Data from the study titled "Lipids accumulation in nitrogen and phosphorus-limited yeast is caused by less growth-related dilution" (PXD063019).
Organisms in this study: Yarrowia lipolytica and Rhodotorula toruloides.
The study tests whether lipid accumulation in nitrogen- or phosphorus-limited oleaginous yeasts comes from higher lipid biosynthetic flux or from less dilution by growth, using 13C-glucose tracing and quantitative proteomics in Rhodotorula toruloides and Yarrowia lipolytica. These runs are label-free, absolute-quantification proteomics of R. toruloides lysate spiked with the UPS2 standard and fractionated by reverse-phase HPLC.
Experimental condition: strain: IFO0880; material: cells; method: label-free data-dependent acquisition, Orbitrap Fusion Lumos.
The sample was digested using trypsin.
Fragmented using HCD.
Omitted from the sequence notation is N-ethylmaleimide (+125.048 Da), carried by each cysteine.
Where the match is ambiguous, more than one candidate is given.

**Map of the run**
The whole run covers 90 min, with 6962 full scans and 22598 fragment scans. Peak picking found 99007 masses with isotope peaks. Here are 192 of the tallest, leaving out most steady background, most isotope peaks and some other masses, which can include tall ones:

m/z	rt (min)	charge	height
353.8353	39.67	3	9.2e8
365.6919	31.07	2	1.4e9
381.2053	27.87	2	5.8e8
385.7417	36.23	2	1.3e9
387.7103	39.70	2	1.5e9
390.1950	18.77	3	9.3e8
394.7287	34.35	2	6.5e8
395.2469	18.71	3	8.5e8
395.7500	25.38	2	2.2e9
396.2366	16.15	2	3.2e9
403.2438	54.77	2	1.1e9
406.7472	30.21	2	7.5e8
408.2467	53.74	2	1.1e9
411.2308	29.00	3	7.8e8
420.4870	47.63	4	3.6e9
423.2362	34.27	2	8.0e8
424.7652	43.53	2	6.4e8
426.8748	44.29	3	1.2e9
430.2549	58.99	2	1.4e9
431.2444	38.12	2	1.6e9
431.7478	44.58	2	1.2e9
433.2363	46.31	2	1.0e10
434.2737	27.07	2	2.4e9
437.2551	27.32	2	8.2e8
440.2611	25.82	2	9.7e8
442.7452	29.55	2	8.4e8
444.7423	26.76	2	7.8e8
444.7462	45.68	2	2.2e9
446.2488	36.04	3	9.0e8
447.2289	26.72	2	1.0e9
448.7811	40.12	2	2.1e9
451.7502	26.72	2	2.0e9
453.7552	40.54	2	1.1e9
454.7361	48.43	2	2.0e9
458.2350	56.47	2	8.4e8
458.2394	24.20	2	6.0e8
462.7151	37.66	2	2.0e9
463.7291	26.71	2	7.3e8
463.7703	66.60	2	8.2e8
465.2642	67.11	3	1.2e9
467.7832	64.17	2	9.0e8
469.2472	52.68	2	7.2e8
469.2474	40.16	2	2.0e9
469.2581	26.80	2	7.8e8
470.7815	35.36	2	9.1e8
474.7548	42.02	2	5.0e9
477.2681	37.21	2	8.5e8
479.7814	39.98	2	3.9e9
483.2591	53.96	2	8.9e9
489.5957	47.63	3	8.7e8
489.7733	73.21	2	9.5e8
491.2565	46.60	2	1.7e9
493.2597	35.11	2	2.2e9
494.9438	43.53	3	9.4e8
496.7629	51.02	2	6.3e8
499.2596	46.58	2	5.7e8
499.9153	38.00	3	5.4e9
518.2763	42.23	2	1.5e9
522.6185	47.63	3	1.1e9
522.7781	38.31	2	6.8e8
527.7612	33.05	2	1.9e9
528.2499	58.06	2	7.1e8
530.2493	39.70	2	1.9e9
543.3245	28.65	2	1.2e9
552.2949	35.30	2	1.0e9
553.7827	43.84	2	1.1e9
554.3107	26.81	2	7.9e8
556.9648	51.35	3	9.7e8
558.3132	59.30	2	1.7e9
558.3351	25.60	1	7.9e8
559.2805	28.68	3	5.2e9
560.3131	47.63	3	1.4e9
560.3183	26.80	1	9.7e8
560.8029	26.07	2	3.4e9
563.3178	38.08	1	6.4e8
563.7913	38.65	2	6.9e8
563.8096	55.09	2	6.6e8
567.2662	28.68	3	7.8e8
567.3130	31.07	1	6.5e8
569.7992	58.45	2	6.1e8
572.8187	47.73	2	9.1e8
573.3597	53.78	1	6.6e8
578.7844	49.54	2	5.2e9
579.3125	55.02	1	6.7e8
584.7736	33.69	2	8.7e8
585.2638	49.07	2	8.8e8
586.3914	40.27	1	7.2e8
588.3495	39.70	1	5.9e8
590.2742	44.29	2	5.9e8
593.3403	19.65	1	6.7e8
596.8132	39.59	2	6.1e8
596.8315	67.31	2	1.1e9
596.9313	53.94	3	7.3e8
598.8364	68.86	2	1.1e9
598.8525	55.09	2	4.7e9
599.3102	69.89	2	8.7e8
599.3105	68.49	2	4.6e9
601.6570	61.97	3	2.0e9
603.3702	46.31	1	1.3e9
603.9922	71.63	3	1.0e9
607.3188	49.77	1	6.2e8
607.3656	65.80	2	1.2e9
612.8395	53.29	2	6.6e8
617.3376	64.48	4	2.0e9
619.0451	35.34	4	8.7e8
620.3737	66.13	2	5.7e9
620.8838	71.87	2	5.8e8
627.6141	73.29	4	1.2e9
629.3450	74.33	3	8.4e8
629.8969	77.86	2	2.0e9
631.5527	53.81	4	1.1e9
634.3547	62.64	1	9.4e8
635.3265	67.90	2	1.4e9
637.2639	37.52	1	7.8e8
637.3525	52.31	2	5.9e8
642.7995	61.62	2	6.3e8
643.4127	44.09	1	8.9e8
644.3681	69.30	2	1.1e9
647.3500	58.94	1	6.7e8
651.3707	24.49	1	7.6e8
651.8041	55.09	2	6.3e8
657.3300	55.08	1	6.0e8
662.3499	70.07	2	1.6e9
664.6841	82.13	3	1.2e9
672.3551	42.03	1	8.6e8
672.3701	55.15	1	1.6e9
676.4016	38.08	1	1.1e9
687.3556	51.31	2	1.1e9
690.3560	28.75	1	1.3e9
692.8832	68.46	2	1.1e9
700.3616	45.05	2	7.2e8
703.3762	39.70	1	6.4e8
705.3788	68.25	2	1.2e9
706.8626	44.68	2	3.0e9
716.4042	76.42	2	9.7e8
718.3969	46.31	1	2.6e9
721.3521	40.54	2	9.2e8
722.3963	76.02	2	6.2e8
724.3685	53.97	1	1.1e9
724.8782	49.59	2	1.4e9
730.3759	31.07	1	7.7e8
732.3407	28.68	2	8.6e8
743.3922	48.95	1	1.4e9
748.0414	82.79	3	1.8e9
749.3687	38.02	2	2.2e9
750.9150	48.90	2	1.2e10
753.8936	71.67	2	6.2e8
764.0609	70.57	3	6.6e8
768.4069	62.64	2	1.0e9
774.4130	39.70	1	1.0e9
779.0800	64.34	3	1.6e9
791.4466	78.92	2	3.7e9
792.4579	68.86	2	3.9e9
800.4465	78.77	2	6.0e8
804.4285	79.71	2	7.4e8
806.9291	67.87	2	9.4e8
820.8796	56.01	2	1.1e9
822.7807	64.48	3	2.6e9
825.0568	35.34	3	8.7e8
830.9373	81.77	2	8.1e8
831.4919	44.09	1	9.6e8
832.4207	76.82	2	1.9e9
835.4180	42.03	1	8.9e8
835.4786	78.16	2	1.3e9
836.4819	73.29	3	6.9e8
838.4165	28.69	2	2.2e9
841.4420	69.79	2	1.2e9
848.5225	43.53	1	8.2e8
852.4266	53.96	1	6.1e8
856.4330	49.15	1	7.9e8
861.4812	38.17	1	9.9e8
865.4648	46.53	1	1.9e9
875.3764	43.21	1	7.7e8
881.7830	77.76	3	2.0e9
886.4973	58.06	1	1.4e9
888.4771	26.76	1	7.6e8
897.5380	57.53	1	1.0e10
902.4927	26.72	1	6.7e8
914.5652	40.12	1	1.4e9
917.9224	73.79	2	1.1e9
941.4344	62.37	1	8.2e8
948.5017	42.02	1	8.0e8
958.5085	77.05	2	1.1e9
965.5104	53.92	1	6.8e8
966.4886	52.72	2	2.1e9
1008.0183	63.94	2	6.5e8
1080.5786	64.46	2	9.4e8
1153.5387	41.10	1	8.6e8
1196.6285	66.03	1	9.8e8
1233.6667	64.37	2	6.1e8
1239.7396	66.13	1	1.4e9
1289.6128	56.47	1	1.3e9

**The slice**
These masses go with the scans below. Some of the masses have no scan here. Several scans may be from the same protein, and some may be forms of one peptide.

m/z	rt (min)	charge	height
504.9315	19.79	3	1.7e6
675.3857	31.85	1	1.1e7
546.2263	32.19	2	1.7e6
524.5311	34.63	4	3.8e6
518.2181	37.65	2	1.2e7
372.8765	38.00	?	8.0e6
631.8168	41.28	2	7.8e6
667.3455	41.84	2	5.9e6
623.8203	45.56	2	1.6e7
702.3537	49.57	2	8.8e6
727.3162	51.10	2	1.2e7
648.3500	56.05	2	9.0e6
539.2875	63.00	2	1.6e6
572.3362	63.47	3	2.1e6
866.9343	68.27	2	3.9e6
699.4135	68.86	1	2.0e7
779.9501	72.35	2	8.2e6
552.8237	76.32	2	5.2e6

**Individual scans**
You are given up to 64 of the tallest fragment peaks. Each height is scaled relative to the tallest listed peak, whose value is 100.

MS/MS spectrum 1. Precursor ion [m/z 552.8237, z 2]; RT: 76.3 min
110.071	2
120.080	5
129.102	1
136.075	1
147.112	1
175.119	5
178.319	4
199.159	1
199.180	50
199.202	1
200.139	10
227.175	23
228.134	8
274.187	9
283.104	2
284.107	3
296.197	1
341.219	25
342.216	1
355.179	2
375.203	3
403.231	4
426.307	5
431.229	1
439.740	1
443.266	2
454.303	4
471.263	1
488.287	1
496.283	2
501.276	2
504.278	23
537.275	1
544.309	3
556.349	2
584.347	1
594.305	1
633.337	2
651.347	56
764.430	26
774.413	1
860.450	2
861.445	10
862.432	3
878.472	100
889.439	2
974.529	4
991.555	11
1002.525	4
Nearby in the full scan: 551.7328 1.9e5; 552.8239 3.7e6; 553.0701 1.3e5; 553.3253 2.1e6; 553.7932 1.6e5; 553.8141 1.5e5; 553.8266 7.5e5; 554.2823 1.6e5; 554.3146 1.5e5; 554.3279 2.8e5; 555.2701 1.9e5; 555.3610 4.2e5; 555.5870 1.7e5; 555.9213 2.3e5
Possible identities:
* LLNLFTEVR [secure, 99%]
Annotated peaks:
imm(F) 120.080
y1 175.119
a2 199.180
internal LN-CO 200.139
b2 227.175
internal LN 228.134
y2 274.187
b3 341.219
internal NLF 375.203
y3 403.231
a4 426.307
y7-NH3^2 431.229
y7^2 439.740
b4 454.303
internal LNLF 488.287
y8^2 496.283
y4 504.278
parent-NH3^2 544.309
b5-NH3 584.347
y5-H2O 633.337
y5 651.347
y6 764.430
y7-NH3 861.445
y7 878.472
y8-NH3 974.529
y8 991.555

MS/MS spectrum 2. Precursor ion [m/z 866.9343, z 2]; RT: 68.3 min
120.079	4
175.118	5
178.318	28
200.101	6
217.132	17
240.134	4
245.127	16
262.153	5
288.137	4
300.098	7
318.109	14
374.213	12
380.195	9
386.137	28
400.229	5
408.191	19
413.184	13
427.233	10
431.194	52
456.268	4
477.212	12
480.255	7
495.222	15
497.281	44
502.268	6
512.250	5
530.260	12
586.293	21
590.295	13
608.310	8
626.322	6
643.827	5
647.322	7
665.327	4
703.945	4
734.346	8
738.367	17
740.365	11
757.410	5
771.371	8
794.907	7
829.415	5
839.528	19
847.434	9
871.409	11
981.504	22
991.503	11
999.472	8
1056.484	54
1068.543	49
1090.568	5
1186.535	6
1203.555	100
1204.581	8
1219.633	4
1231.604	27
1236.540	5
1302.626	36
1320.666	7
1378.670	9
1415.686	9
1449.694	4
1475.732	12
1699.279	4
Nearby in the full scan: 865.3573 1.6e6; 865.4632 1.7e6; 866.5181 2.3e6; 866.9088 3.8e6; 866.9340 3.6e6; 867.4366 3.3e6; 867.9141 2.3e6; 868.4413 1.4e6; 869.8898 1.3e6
Possible identities:
* GSLPFYSIPGQPDAAGR [secure, 99%]
Annotated peaks:
imm(F) 120.079
y1 175.118
internal AAG 200.101
b3-H2O 240.134
y4 374.213
internal PFY 408.191
internal PFYS 495.222
b5 502.268
y6 586.293
internal PFYSI 608.310
b6-H2O 647.322
b6 665.327
b7-H2O 734.346
y14^2 738.367
y8 771.371
y15^2 794.907
y16-H2O^2 829.415
b8-H2O 847.434
y10 981.504
y11 1068.543
y12 1231.604
y13 1378.670
y14 1475.732

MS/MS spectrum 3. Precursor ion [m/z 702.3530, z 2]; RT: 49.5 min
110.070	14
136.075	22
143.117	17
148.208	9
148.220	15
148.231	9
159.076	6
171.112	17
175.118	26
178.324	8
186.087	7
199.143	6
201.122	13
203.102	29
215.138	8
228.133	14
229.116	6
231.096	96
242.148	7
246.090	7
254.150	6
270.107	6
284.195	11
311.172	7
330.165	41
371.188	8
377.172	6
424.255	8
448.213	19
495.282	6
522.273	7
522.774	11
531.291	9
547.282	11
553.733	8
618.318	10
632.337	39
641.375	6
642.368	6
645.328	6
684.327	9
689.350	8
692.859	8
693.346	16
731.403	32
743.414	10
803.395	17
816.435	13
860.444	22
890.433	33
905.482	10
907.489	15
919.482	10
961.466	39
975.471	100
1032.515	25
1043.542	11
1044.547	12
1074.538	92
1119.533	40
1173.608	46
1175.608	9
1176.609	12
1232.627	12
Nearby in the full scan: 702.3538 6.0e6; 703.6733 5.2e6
Possible identities:
* TEVVDEVTEQVR [secure, 99%]
Annotated peaks:
y1 175.118
internal VV 199.143
internal VT 201.122
a2 203.102
internal QV 228.133
internal EV 229.116
b2 231.096
b3 330.165
y4 531.291
y5 632.337
parent-H2O^2 693.346
y6 731.403
y7 860.444
y8 975.471
y9 1074.538
y10 1173.608

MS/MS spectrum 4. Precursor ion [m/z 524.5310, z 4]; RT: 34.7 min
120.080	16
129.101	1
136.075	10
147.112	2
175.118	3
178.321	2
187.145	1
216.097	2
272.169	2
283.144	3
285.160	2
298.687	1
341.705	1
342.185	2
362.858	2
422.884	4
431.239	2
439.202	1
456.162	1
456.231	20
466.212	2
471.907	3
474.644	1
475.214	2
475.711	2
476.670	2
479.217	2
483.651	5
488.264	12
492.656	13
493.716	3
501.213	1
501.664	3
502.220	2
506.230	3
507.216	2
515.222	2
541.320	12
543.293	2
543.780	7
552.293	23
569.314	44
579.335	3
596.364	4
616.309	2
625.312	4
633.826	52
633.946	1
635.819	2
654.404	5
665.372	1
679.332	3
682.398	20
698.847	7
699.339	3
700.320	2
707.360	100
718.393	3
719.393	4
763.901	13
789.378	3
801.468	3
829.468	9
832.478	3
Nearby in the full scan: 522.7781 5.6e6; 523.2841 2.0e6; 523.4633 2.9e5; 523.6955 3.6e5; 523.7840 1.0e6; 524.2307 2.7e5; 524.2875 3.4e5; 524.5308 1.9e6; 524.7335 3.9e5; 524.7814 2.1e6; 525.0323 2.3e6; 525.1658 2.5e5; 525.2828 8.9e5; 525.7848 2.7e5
Possible identities:
* RNANLLFYQNQHPARPR [secure, 99%]
Annotated peaks:
imm(F) 120.080
imm(Y) 136.075
y1 175.118
y2 272.169
b5^2 285.160
y5^2 298.687
b6^2 341.705
b3 342.185
y10^3 422.884
y7^2 431.239
b4-NH3 439.202
b4 456.231
y11^3 471.907
y8^2 488.264
a5 541.320
y9-NH3^2 543.780
y9^2 552.293
b5 569.314
y5-NH3 579.335
y5 596.364
y10-NH3^2 625.312
y10^2 633.826
a6 654.404
b6-NH3 665.372
b6 682.398
y11-NH3^2 698.847
y11^2 707.360
y12^2 763.901
a7 801.468
b7 829.468

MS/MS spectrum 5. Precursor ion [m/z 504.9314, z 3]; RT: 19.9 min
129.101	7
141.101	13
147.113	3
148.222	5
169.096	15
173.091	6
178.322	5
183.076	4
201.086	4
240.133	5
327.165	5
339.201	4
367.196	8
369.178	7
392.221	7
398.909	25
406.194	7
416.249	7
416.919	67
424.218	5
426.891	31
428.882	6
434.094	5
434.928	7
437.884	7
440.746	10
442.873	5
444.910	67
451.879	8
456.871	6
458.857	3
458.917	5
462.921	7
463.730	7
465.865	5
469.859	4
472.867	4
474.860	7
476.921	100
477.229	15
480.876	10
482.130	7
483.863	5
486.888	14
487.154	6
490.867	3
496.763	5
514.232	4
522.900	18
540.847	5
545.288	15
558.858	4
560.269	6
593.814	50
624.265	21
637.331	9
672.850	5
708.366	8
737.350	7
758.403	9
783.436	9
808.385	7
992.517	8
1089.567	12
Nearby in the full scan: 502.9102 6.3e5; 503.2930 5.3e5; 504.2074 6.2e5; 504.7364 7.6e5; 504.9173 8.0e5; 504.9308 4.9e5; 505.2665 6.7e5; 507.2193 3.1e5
Possible identities:
* PAASPPPHAEAAPATK [secure, 99%]
Annotated peaks:
y1-H2O 129.101
a2 141.101
y1 147.113
b2 169.096
b3 240.133
b4 327.165
internal EAAP 369.178
y4 416.249
b5 424.218
y10^2 496.763
y11^2 545.288
y12^2 593.814
y13^2 637.331
y14^2 672.850
y15^2 708.366
y8 758.403
y10 992.517
y11 1089.567

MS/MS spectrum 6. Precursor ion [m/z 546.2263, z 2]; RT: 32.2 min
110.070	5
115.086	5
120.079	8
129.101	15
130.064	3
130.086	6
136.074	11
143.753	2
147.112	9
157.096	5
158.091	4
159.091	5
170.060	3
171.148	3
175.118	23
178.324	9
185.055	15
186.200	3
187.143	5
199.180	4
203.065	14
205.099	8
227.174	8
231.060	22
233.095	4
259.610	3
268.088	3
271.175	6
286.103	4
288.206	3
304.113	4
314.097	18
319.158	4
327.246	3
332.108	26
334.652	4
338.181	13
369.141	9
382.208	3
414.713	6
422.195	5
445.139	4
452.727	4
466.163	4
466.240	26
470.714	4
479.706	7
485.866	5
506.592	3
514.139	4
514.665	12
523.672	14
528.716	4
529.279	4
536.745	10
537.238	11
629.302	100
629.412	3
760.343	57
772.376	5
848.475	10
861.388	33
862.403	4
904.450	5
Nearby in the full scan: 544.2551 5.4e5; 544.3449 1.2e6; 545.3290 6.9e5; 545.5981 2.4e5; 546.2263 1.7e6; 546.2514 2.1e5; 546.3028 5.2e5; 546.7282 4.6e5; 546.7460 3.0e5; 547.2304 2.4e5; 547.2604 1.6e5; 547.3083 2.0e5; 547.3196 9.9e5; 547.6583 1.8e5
Possible identities:
* DDTMYQYR [secure, 99%]
Annotated peaks:
imm(Y) 136.074
y1-NH3 158.091
y1 175.118
a2 203.065
internal TM-CO 205.099
b2 231.060
internal TM 233.095
a3 304.113
b3-H2O 314.097
b3 332.108
y2 338.181
y6-H2O^2 422.195
b4-H2O 445.139
y3 466.240
y7-H2O^2 479.706
y4 629.302
y5 760.343
y6 861.388

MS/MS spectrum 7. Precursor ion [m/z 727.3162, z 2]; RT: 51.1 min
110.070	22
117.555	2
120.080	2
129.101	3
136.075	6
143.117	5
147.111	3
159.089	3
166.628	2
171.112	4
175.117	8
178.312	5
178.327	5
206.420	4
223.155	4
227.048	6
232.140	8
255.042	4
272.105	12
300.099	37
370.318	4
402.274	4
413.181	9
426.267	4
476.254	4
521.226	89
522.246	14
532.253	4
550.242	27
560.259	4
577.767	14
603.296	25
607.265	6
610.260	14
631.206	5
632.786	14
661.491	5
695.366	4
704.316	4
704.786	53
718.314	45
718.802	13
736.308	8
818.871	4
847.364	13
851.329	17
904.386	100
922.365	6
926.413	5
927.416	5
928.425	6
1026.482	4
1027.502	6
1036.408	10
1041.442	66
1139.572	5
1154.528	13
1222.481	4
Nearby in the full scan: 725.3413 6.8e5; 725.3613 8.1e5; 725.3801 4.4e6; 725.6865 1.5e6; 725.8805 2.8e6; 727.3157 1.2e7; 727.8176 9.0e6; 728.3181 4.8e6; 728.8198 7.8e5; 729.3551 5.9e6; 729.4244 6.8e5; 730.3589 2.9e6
Possible identities:
* CALHGEDANWGR [secure, 99%]
Annotated peaks:
imm(H) 110.070
imm(W) 159.089
y1 175.117
y2 232.140
a2 272.105
b2 300.099
b3 413.181
y9^2 521.226
a4 522.246
y4 532.253
b4 550.242
y10^2 577.767
y5 603.296
b5 607.265
y6 718.314
parent-NH3^2 718.802
b6 736.308
y7 847.364
b7 851.329
y8 904.386
b8 922.365
b9 1036.408
y9 1041.442
y10 1154.528
b10 1222.481

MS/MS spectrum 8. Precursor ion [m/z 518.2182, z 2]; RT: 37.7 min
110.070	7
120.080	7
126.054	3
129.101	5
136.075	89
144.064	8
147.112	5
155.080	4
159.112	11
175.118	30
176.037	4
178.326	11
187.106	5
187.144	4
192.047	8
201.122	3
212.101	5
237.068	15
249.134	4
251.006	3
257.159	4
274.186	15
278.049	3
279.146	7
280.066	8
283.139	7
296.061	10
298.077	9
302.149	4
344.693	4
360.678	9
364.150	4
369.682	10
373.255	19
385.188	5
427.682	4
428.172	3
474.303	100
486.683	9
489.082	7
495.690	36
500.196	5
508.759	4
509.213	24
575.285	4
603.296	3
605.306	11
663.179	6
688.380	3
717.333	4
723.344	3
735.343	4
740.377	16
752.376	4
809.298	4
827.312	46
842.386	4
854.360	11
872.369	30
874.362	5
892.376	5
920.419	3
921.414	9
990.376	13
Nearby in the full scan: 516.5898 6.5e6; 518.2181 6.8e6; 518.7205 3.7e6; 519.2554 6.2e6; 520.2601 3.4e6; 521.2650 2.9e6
Possible identities: no peptide assigned

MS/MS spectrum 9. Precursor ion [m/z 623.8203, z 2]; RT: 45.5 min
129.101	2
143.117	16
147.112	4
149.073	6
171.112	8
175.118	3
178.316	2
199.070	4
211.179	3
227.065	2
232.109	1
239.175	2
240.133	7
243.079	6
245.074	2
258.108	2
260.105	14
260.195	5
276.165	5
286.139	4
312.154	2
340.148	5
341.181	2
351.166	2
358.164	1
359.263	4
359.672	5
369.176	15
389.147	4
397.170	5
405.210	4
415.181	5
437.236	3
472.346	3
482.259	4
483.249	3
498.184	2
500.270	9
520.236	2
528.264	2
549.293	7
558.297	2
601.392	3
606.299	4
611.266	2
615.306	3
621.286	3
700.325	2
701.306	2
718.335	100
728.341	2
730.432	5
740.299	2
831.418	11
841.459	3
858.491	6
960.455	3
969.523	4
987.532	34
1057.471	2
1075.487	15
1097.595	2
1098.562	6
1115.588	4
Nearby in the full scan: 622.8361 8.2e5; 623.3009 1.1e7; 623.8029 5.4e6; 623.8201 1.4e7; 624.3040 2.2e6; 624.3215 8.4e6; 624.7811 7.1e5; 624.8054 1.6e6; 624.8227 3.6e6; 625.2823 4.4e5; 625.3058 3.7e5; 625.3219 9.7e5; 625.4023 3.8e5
Possible identities:
* MQEQEELVLK [secure, 99%]
Annotated peaks:
y1-H2O 129.101
y1 147.112
a2 232.109
b2-NH3 243.079
b2 260.105
y2 260.195
y3 359.263
b3 389.147
y4 472.346
y9-H2O^2 549.293
y9^2 558.297
y5 601.392
parent-NH3^2 615.306
y6 730.432
y7-NH3 841.459
y7 858.491
y8-H2O 969.523
y8 987.532
y9-NH3 1098.562
y9 1115.588

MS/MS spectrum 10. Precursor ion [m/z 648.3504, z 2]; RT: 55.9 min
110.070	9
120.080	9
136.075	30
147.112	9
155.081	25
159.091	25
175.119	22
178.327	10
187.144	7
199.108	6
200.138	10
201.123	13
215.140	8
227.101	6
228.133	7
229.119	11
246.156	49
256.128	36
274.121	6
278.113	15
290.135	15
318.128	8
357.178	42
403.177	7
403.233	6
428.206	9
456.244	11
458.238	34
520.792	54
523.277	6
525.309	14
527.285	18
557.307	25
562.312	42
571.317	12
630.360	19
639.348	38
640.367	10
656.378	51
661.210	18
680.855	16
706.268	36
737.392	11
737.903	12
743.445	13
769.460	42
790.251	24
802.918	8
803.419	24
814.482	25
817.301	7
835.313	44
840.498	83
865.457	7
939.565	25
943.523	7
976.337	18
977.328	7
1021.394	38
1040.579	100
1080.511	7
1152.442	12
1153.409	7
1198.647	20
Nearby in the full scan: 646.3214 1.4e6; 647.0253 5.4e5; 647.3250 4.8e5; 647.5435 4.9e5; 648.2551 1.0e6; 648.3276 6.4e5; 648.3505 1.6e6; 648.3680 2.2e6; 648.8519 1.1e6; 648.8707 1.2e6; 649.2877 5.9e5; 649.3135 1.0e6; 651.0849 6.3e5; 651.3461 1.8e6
Possible identities:
* PGTPEALQVLDR [secure, 99%]
Annotated peaks:
b2 155.081
y1 175.119
a3 228.133
b3 256.128
y3 403.233
internal QVLD 456.244
y9^2 520.792
y10-H2O^2 562.312
y10^2 571.317
y5 630.360
parent-H2O^2 639.348
y6 743.445
y7 814.482
y8 943.523
y9 1040.579
y11 1198.647

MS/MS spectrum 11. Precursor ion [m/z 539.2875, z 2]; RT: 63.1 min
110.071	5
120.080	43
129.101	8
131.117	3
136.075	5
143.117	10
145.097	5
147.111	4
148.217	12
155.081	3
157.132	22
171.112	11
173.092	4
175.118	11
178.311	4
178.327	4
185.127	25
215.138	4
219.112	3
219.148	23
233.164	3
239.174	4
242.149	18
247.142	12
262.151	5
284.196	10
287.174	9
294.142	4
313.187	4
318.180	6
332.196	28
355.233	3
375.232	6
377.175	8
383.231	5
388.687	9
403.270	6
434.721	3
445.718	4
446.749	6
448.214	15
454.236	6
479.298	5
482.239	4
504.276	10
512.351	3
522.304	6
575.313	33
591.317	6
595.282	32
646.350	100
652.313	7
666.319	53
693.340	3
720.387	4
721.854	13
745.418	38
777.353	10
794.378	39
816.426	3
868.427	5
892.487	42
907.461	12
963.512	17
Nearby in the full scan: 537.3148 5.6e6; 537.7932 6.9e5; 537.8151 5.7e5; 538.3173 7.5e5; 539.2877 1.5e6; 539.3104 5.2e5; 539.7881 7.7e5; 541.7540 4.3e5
Possible identities:
* GLLQAFASDR [secure, 99%]
Annotated peaks:
imm(F) 120.080
a2 143.117
b2 171.112
y1 175.118
b3 284.196
internal LQA 313.187
internal LLQ 355.233
y3 377.175
y7-H2O^2 388.687
y8-NH3^2 445.718
y4 448.214
y8^2 454.236
y5 595.282
y6 666.319
y7-NH3 777.353
y7 794.378
y8 907.461
Probable second peptide in the scan: LAFVAAELSR, 2+, precursor 538.81. Ions: b2 185.127, y2 262.151, b3 332.196, y3 375.232, y4 504.276, y5 575.313, y6 646.350, y7 745.418, y8 892.487

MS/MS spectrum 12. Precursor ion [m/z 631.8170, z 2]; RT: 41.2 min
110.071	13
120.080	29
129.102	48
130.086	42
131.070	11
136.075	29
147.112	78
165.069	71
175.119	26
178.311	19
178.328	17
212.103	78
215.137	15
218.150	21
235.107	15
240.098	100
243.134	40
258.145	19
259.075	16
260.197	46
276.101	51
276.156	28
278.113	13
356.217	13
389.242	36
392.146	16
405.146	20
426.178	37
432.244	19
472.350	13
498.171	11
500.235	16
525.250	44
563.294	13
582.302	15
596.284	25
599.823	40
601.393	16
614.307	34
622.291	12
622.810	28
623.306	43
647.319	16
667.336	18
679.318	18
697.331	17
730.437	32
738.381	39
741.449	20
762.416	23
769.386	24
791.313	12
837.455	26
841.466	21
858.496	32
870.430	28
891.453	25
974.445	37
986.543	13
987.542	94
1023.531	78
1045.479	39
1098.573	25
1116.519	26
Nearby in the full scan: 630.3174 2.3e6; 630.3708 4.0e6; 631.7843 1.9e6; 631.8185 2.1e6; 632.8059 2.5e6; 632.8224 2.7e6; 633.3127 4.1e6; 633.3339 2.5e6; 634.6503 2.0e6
Compared with scan 9, this peptide measures about 15.99 Da heavier. Recurring here: that scan's y1, y2, y4, y5, y6, y7 and y8. Moved by the same mass: that scan's b2 to 276.101, b3 to 405.146.
Possible identities:
* M(ox)QEQEELVLK [secure, 99%]
Annotated peaks:
y1-H2O 129.102
y1-NH3 130.086
y1 147.112
b2-CH4SO 212.103
b2-NH3 259.075
y2 260.197
b2 276.101
b3 405.146
y4 472.350
internal QEEL 500.235
parent-CH4SO^2 599.823
y5 601.393
parent-H2O^2 622.810
parent-NH3^2 623.306
y6 730.437
y7-NH3 841.466
y7 858.496
y8 987.542
y9-NH3 1098.573
b9 1116.519

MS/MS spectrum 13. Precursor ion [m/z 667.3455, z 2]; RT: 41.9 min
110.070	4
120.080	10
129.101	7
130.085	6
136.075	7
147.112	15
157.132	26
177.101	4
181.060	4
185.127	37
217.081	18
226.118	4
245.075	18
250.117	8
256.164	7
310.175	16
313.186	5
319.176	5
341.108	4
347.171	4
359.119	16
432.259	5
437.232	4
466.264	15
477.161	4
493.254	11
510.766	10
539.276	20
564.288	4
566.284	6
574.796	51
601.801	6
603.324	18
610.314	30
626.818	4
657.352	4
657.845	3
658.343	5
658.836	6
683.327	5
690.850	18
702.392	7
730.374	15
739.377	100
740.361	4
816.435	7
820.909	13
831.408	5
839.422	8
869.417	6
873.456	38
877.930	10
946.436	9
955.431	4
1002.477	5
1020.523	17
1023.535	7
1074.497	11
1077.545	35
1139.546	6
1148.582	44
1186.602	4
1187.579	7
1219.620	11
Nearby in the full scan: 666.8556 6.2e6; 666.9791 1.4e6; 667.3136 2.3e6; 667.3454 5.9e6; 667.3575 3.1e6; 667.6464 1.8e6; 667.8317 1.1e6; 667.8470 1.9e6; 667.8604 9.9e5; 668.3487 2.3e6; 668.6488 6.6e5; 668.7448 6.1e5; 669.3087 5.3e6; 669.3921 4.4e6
Possible identities:
* RGGIFNADDQLK [uncertain, 50%]
Annotated peaks:
imm(F) 120.080
y1-H2O 129.101
y1-NH3 130.085
y1 147.112
parent-H2O^2 658.343
parent-NH3^2 658.836
b8 831.408
b9 946.436
b10 1074.497
b11 1187.579

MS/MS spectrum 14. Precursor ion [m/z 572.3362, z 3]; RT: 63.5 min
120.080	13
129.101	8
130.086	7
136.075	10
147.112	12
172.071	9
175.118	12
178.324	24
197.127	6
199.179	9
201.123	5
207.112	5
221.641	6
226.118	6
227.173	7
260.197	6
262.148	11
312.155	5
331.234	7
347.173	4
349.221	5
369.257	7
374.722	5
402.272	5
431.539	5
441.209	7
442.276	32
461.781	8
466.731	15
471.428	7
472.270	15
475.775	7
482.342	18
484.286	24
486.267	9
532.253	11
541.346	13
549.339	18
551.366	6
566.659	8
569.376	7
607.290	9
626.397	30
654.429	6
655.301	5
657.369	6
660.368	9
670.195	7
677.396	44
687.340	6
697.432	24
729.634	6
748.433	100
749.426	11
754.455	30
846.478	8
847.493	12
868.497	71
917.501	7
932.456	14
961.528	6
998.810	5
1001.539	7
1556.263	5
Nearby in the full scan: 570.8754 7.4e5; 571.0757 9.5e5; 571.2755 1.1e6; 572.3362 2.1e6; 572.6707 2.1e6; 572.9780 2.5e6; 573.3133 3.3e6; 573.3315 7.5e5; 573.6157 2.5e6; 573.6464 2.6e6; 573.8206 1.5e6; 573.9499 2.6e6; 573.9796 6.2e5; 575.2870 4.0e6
Possible identities:
* RVLISGAGNVAQFAALK [secure, 99%]
Annotated peaks:
b2-NH3^2 120.080
y1-H2O 129.101
y1-NH3 130.086
y1 147.112
internal GN 172.071
internal LI-CO 199.179
internal IS 201.123
internal LI 227.173
y2 260.197
y3 331.234
internal AQF 347.173
b7^2 349.221
b3 369.257
y7^2 374.722
y4 402.272
b10-NH3^2 475.775
b4 482.342
b10^2 484.286
y5 549.339
b5-H2O 551.366
parent-NH3^3 566.659
b5 569.376
b6 626.397
b13^2 657.369
y6-NH3 660.368
y6 677.396
b7 697.432
y7 748.433
b8 754.455
y8 847.493
b9 868.497
y10-NH3 1001.539

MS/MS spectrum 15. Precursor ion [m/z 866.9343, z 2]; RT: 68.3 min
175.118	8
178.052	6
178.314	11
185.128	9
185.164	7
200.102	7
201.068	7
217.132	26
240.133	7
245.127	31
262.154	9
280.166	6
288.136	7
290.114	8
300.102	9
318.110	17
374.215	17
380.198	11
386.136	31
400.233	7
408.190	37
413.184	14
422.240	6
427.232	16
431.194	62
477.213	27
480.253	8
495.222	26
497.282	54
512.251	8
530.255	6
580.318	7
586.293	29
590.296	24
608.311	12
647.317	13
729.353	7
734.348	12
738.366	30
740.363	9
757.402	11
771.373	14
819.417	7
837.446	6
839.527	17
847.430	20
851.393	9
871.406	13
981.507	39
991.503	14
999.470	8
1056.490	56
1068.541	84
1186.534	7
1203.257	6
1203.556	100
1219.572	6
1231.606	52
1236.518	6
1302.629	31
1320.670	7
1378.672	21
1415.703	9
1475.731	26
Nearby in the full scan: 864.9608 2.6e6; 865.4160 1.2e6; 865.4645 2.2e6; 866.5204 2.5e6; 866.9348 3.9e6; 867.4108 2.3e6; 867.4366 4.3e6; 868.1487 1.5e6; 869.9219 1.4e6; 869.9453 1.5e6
The same precursor as scan 2 and at about the same time. Recurring here: that scan's y6, y8, y10, y11, y12, y13, y14 and y14^2.
Possible identities:
* GSLPFYSIPGQPDAAGR [secure, 99%]
Annotated peaks:
y1 175.118
internal AAG 200.102
b3-H2O 240.133
y4 374.215
internal PFY 408.190
internal PFYS 495.222
y6 586.293
internal PFYSI 608.311
b6-H2O 647.317
b7-H2O 734.348
y14^2 738.366
y8 771.373
b8-H2O 847.430
y9-NH3 851.393
y10 981.507
y11 1068.541
y12 1231.606
y13 1378.672
y14 1475.731

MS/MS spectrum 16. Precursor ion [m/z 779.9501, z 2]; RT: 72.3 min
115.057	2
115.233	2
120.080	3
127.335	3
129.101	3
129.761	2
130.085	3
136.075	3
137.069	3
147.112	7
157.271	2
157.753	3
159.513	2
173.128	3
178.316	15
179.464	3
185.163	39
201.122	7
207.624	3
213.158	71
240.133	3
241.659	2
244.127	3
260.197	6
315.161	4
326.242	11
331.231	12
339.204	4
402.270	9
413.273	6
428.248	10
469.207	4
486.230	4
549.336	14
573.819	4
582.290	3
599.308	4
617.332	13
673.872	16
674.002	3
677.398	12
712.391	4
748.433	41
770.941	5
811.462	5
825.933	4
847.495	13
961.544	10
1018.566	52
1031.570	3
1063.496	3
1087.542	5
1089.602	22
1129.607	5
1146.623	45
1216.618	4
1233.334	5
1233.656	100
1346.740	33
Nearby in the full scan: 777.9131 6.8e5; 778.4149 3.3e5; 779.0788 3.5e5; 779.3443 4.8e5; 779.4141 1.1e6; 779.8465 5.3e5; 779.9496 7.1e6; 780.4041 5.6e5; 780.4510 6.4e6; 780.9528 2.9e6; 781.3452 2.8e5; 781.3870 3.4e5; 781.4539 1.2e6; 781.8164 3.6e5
Relative to scan 14, this peptide measures about 156.10 Da lighter. Shared peaks include scan 14's y1, y2, y3, y4, y5, y6, y7 and y8. Shifted by that mass: scan 14's b3 to 213.158 (b2 here), b4 to 326.242 (b3 here), b5 to 413.273 (b4 here), b9 to 712.391 (b8 here).
Possible identities:
* VLISGAGNVAQFAALK [secure, 99%]
Annotated peaks:
imm(F) 120.080
y1-H2O 129.101
y1-NH3 130.085
y1 147.112
internal IS-CO 173.128
a2 185.163
internal IS 201.122
b2 213.158
y2 260.197
b3 326.242
y3 331.231
y4 402.270
b4 413.273
y5 549.336
y12^2 573.819
y13^2 617.332
y14^2 673.872
y6 677.398
b8 712.391
y7 748.433
parent-H2O^2 770.941
b9 811.462
y8 847.495
y9 961.544
y10 1018.566
y11 1089.602
y12-NH3 1129.607
y12 1146.623
y13-NH3 1216.618
y13 1233.656
y14 1346.740

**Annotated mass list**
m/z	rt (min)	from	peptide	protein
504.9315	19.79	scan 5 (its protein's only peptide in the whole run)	PAASPPPHAEAAPATK	RED-like N-terminal domain-containing protein (A0A0K3CBE8) (rests on one peptide)
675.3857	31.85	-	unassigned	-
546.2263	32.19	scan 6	DDTMYQYR	BY PROTMAP: gi|472585934|gb|EMS23476.1| CigA protein [Rhodosporidium toruloides NP11] gi|647395668|emb|CDR37273.1| RHTO0S02e12838g1_1 [Rhodosporidium toruloides] (A0A0K3CDQ0)
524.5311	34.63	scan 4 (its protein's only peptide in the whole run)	RNANLLFYQNQHPARPR	BY PROTMAP: gi|472586502|gb|EMS24021.1| opioid growth factor receptor-like protein [Rhodosporidium toruloides NP11] gi|647397906|emb|CDR41317.1| RHTO0S06e00650g1_1 [Rhodosporidium toruloides] (A0A0K3C8P3) (rests on one peptide)
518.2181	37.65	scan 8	unassigned	-
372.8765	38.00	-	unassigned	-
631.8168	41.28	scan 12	M(ox)QEQEELVLK	BY PROTMAP: gi|472586778|gb|EMS24297.1| U3 small nucleolar RNA-associated protein 13 [Rhodosporidium toruloides NP11] gi|647398191|emb|CDR41850.1| RHTO0S06e07074g1_1 [Rhodosporidium toruloides] (A0A0K3CG26)
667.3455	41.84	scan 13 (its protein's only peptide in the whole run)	RGGIFNADDQLK (uncertain)	RHTO0S10e00188g1_1 (A0A061B4N8), if the peptide is right (rests on one peptide)
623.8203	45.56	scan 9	MQEQEELVLK	BY PROTMAP: gi|472586778|gb|EMS24297.1| U3 small nucleolar RNA-associated protein 13 [Rhodosporidium toruloides NP11] gi|647398191|emb|CDR41850.1| RHTO0S06e07074g1_1 [Rhodosporidium toruloides] (A0A0K3CG26)
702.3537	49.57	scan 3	TEVVDEVTEQVR	BY PROTMAP: gi|472585934|gb|EMS23476.1| CigA protein [Rhodosporidium toruloides NP11] gi|647395668|emb|CDR37273.1| RHTO0S02e12838g1_1 [Rhodosporidium toruloides] (A0A0K3CDQ0)
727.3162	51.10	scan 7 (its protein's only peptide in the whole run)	CALHGEDANWGR	Arginine biosynthesis bifunctional protein ArgJ, mitochondrial (A0A0K3CIE7) (rests on one peptide)
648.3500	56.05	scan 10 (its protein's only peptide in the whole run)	PGTPEALQVLDR	EKC/KEOPS complex subunit CGI121 (A0A2T0AAH5) (rests on one peptide)
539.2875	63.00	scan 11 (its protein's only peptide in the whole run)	GLLQAFASDR	BY PROTMAP: gi|472580356|gb|EMS18166.1| peroxisomal biogenesis factor 5 [Rhodosporidium toruloides NP11] gi|647398419|emb|CDR42278.1| RHTO0S06e12222g1_1 [Rhodosporidium toruloides] (A0A0K3CGR8) (rests on one peptide)
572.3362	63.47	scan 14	RVLISGAGNVAQFAALK	Glutamate dehydrogenase (A0A2T0AFQ8)
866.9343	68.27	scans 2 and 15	GSLPFYSIPGQPDAAGR	BY PROTMAP: gi|472585934|gb|EMS23476.1| CigA protein [Rhodosporidium toruloides NP11] gi|647395668|emb|CDR37273.1| RHTO0S02e12838g1_1 [Rhodosporidium toruloides] (A0A0K3CDQ0)
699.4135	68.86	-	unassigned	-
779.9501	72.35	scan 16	VLISGAGNVAQFAALK	Glutamate dehydrogenase (A0A2T0AFQ8)
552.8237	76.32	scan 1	LLNLFTEVR	BY PROTMAP: gi|472586778|gb|EMS24297.1| U3 small nucleolar RNA-associated protein 13 [Rhodosporidium toruloides NP11] gi|647398191|emb|CDR41850.1| RHTO0S06e07074g1_1 [Rhodosporidium toruloides] (A0A0K3CG26)

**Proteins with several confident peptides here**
- Scans 1, 9 and 12: 2 peptides of BY PROTMAP: gi|472586778|gb|EMS24297.1| U3 small nucleolar RNA-associated protein 13 [Rhodosporidium toruloides NP11] gi|647398191|emb|CDR41850.1| RHTO0S06e07074g1_1 [Rhodosporidium toruloides] (FGENESH: predicted gene_3.463, A0A0K3CG26). These scans cover residues 688-697 and 726-734 of its 916 residues.
- Scans 2, 3, 6 and 15: 3 peptides of BY PROTMAP: gi|472585934|gb|EMS23476.1| CigA protein [Rhodosporidium toruloides NP11] gi|647395668|emb|CDR37273.1| RHTO0S02e12838g1_1 [Rhodosporidium toruloides] (FGENESH: predicted gene_5.133, A0A0K3CDQ0). These scans cover residues 70-86, 360-367 and 433-444 of its 675 residues.
- Scans 14 and 16: 2 peptides of Glutamate dehydrogenase (AAT19DRAFT_12248, A0A2T0AFQ8). These scans cover residues 216-232 of its 444 residues.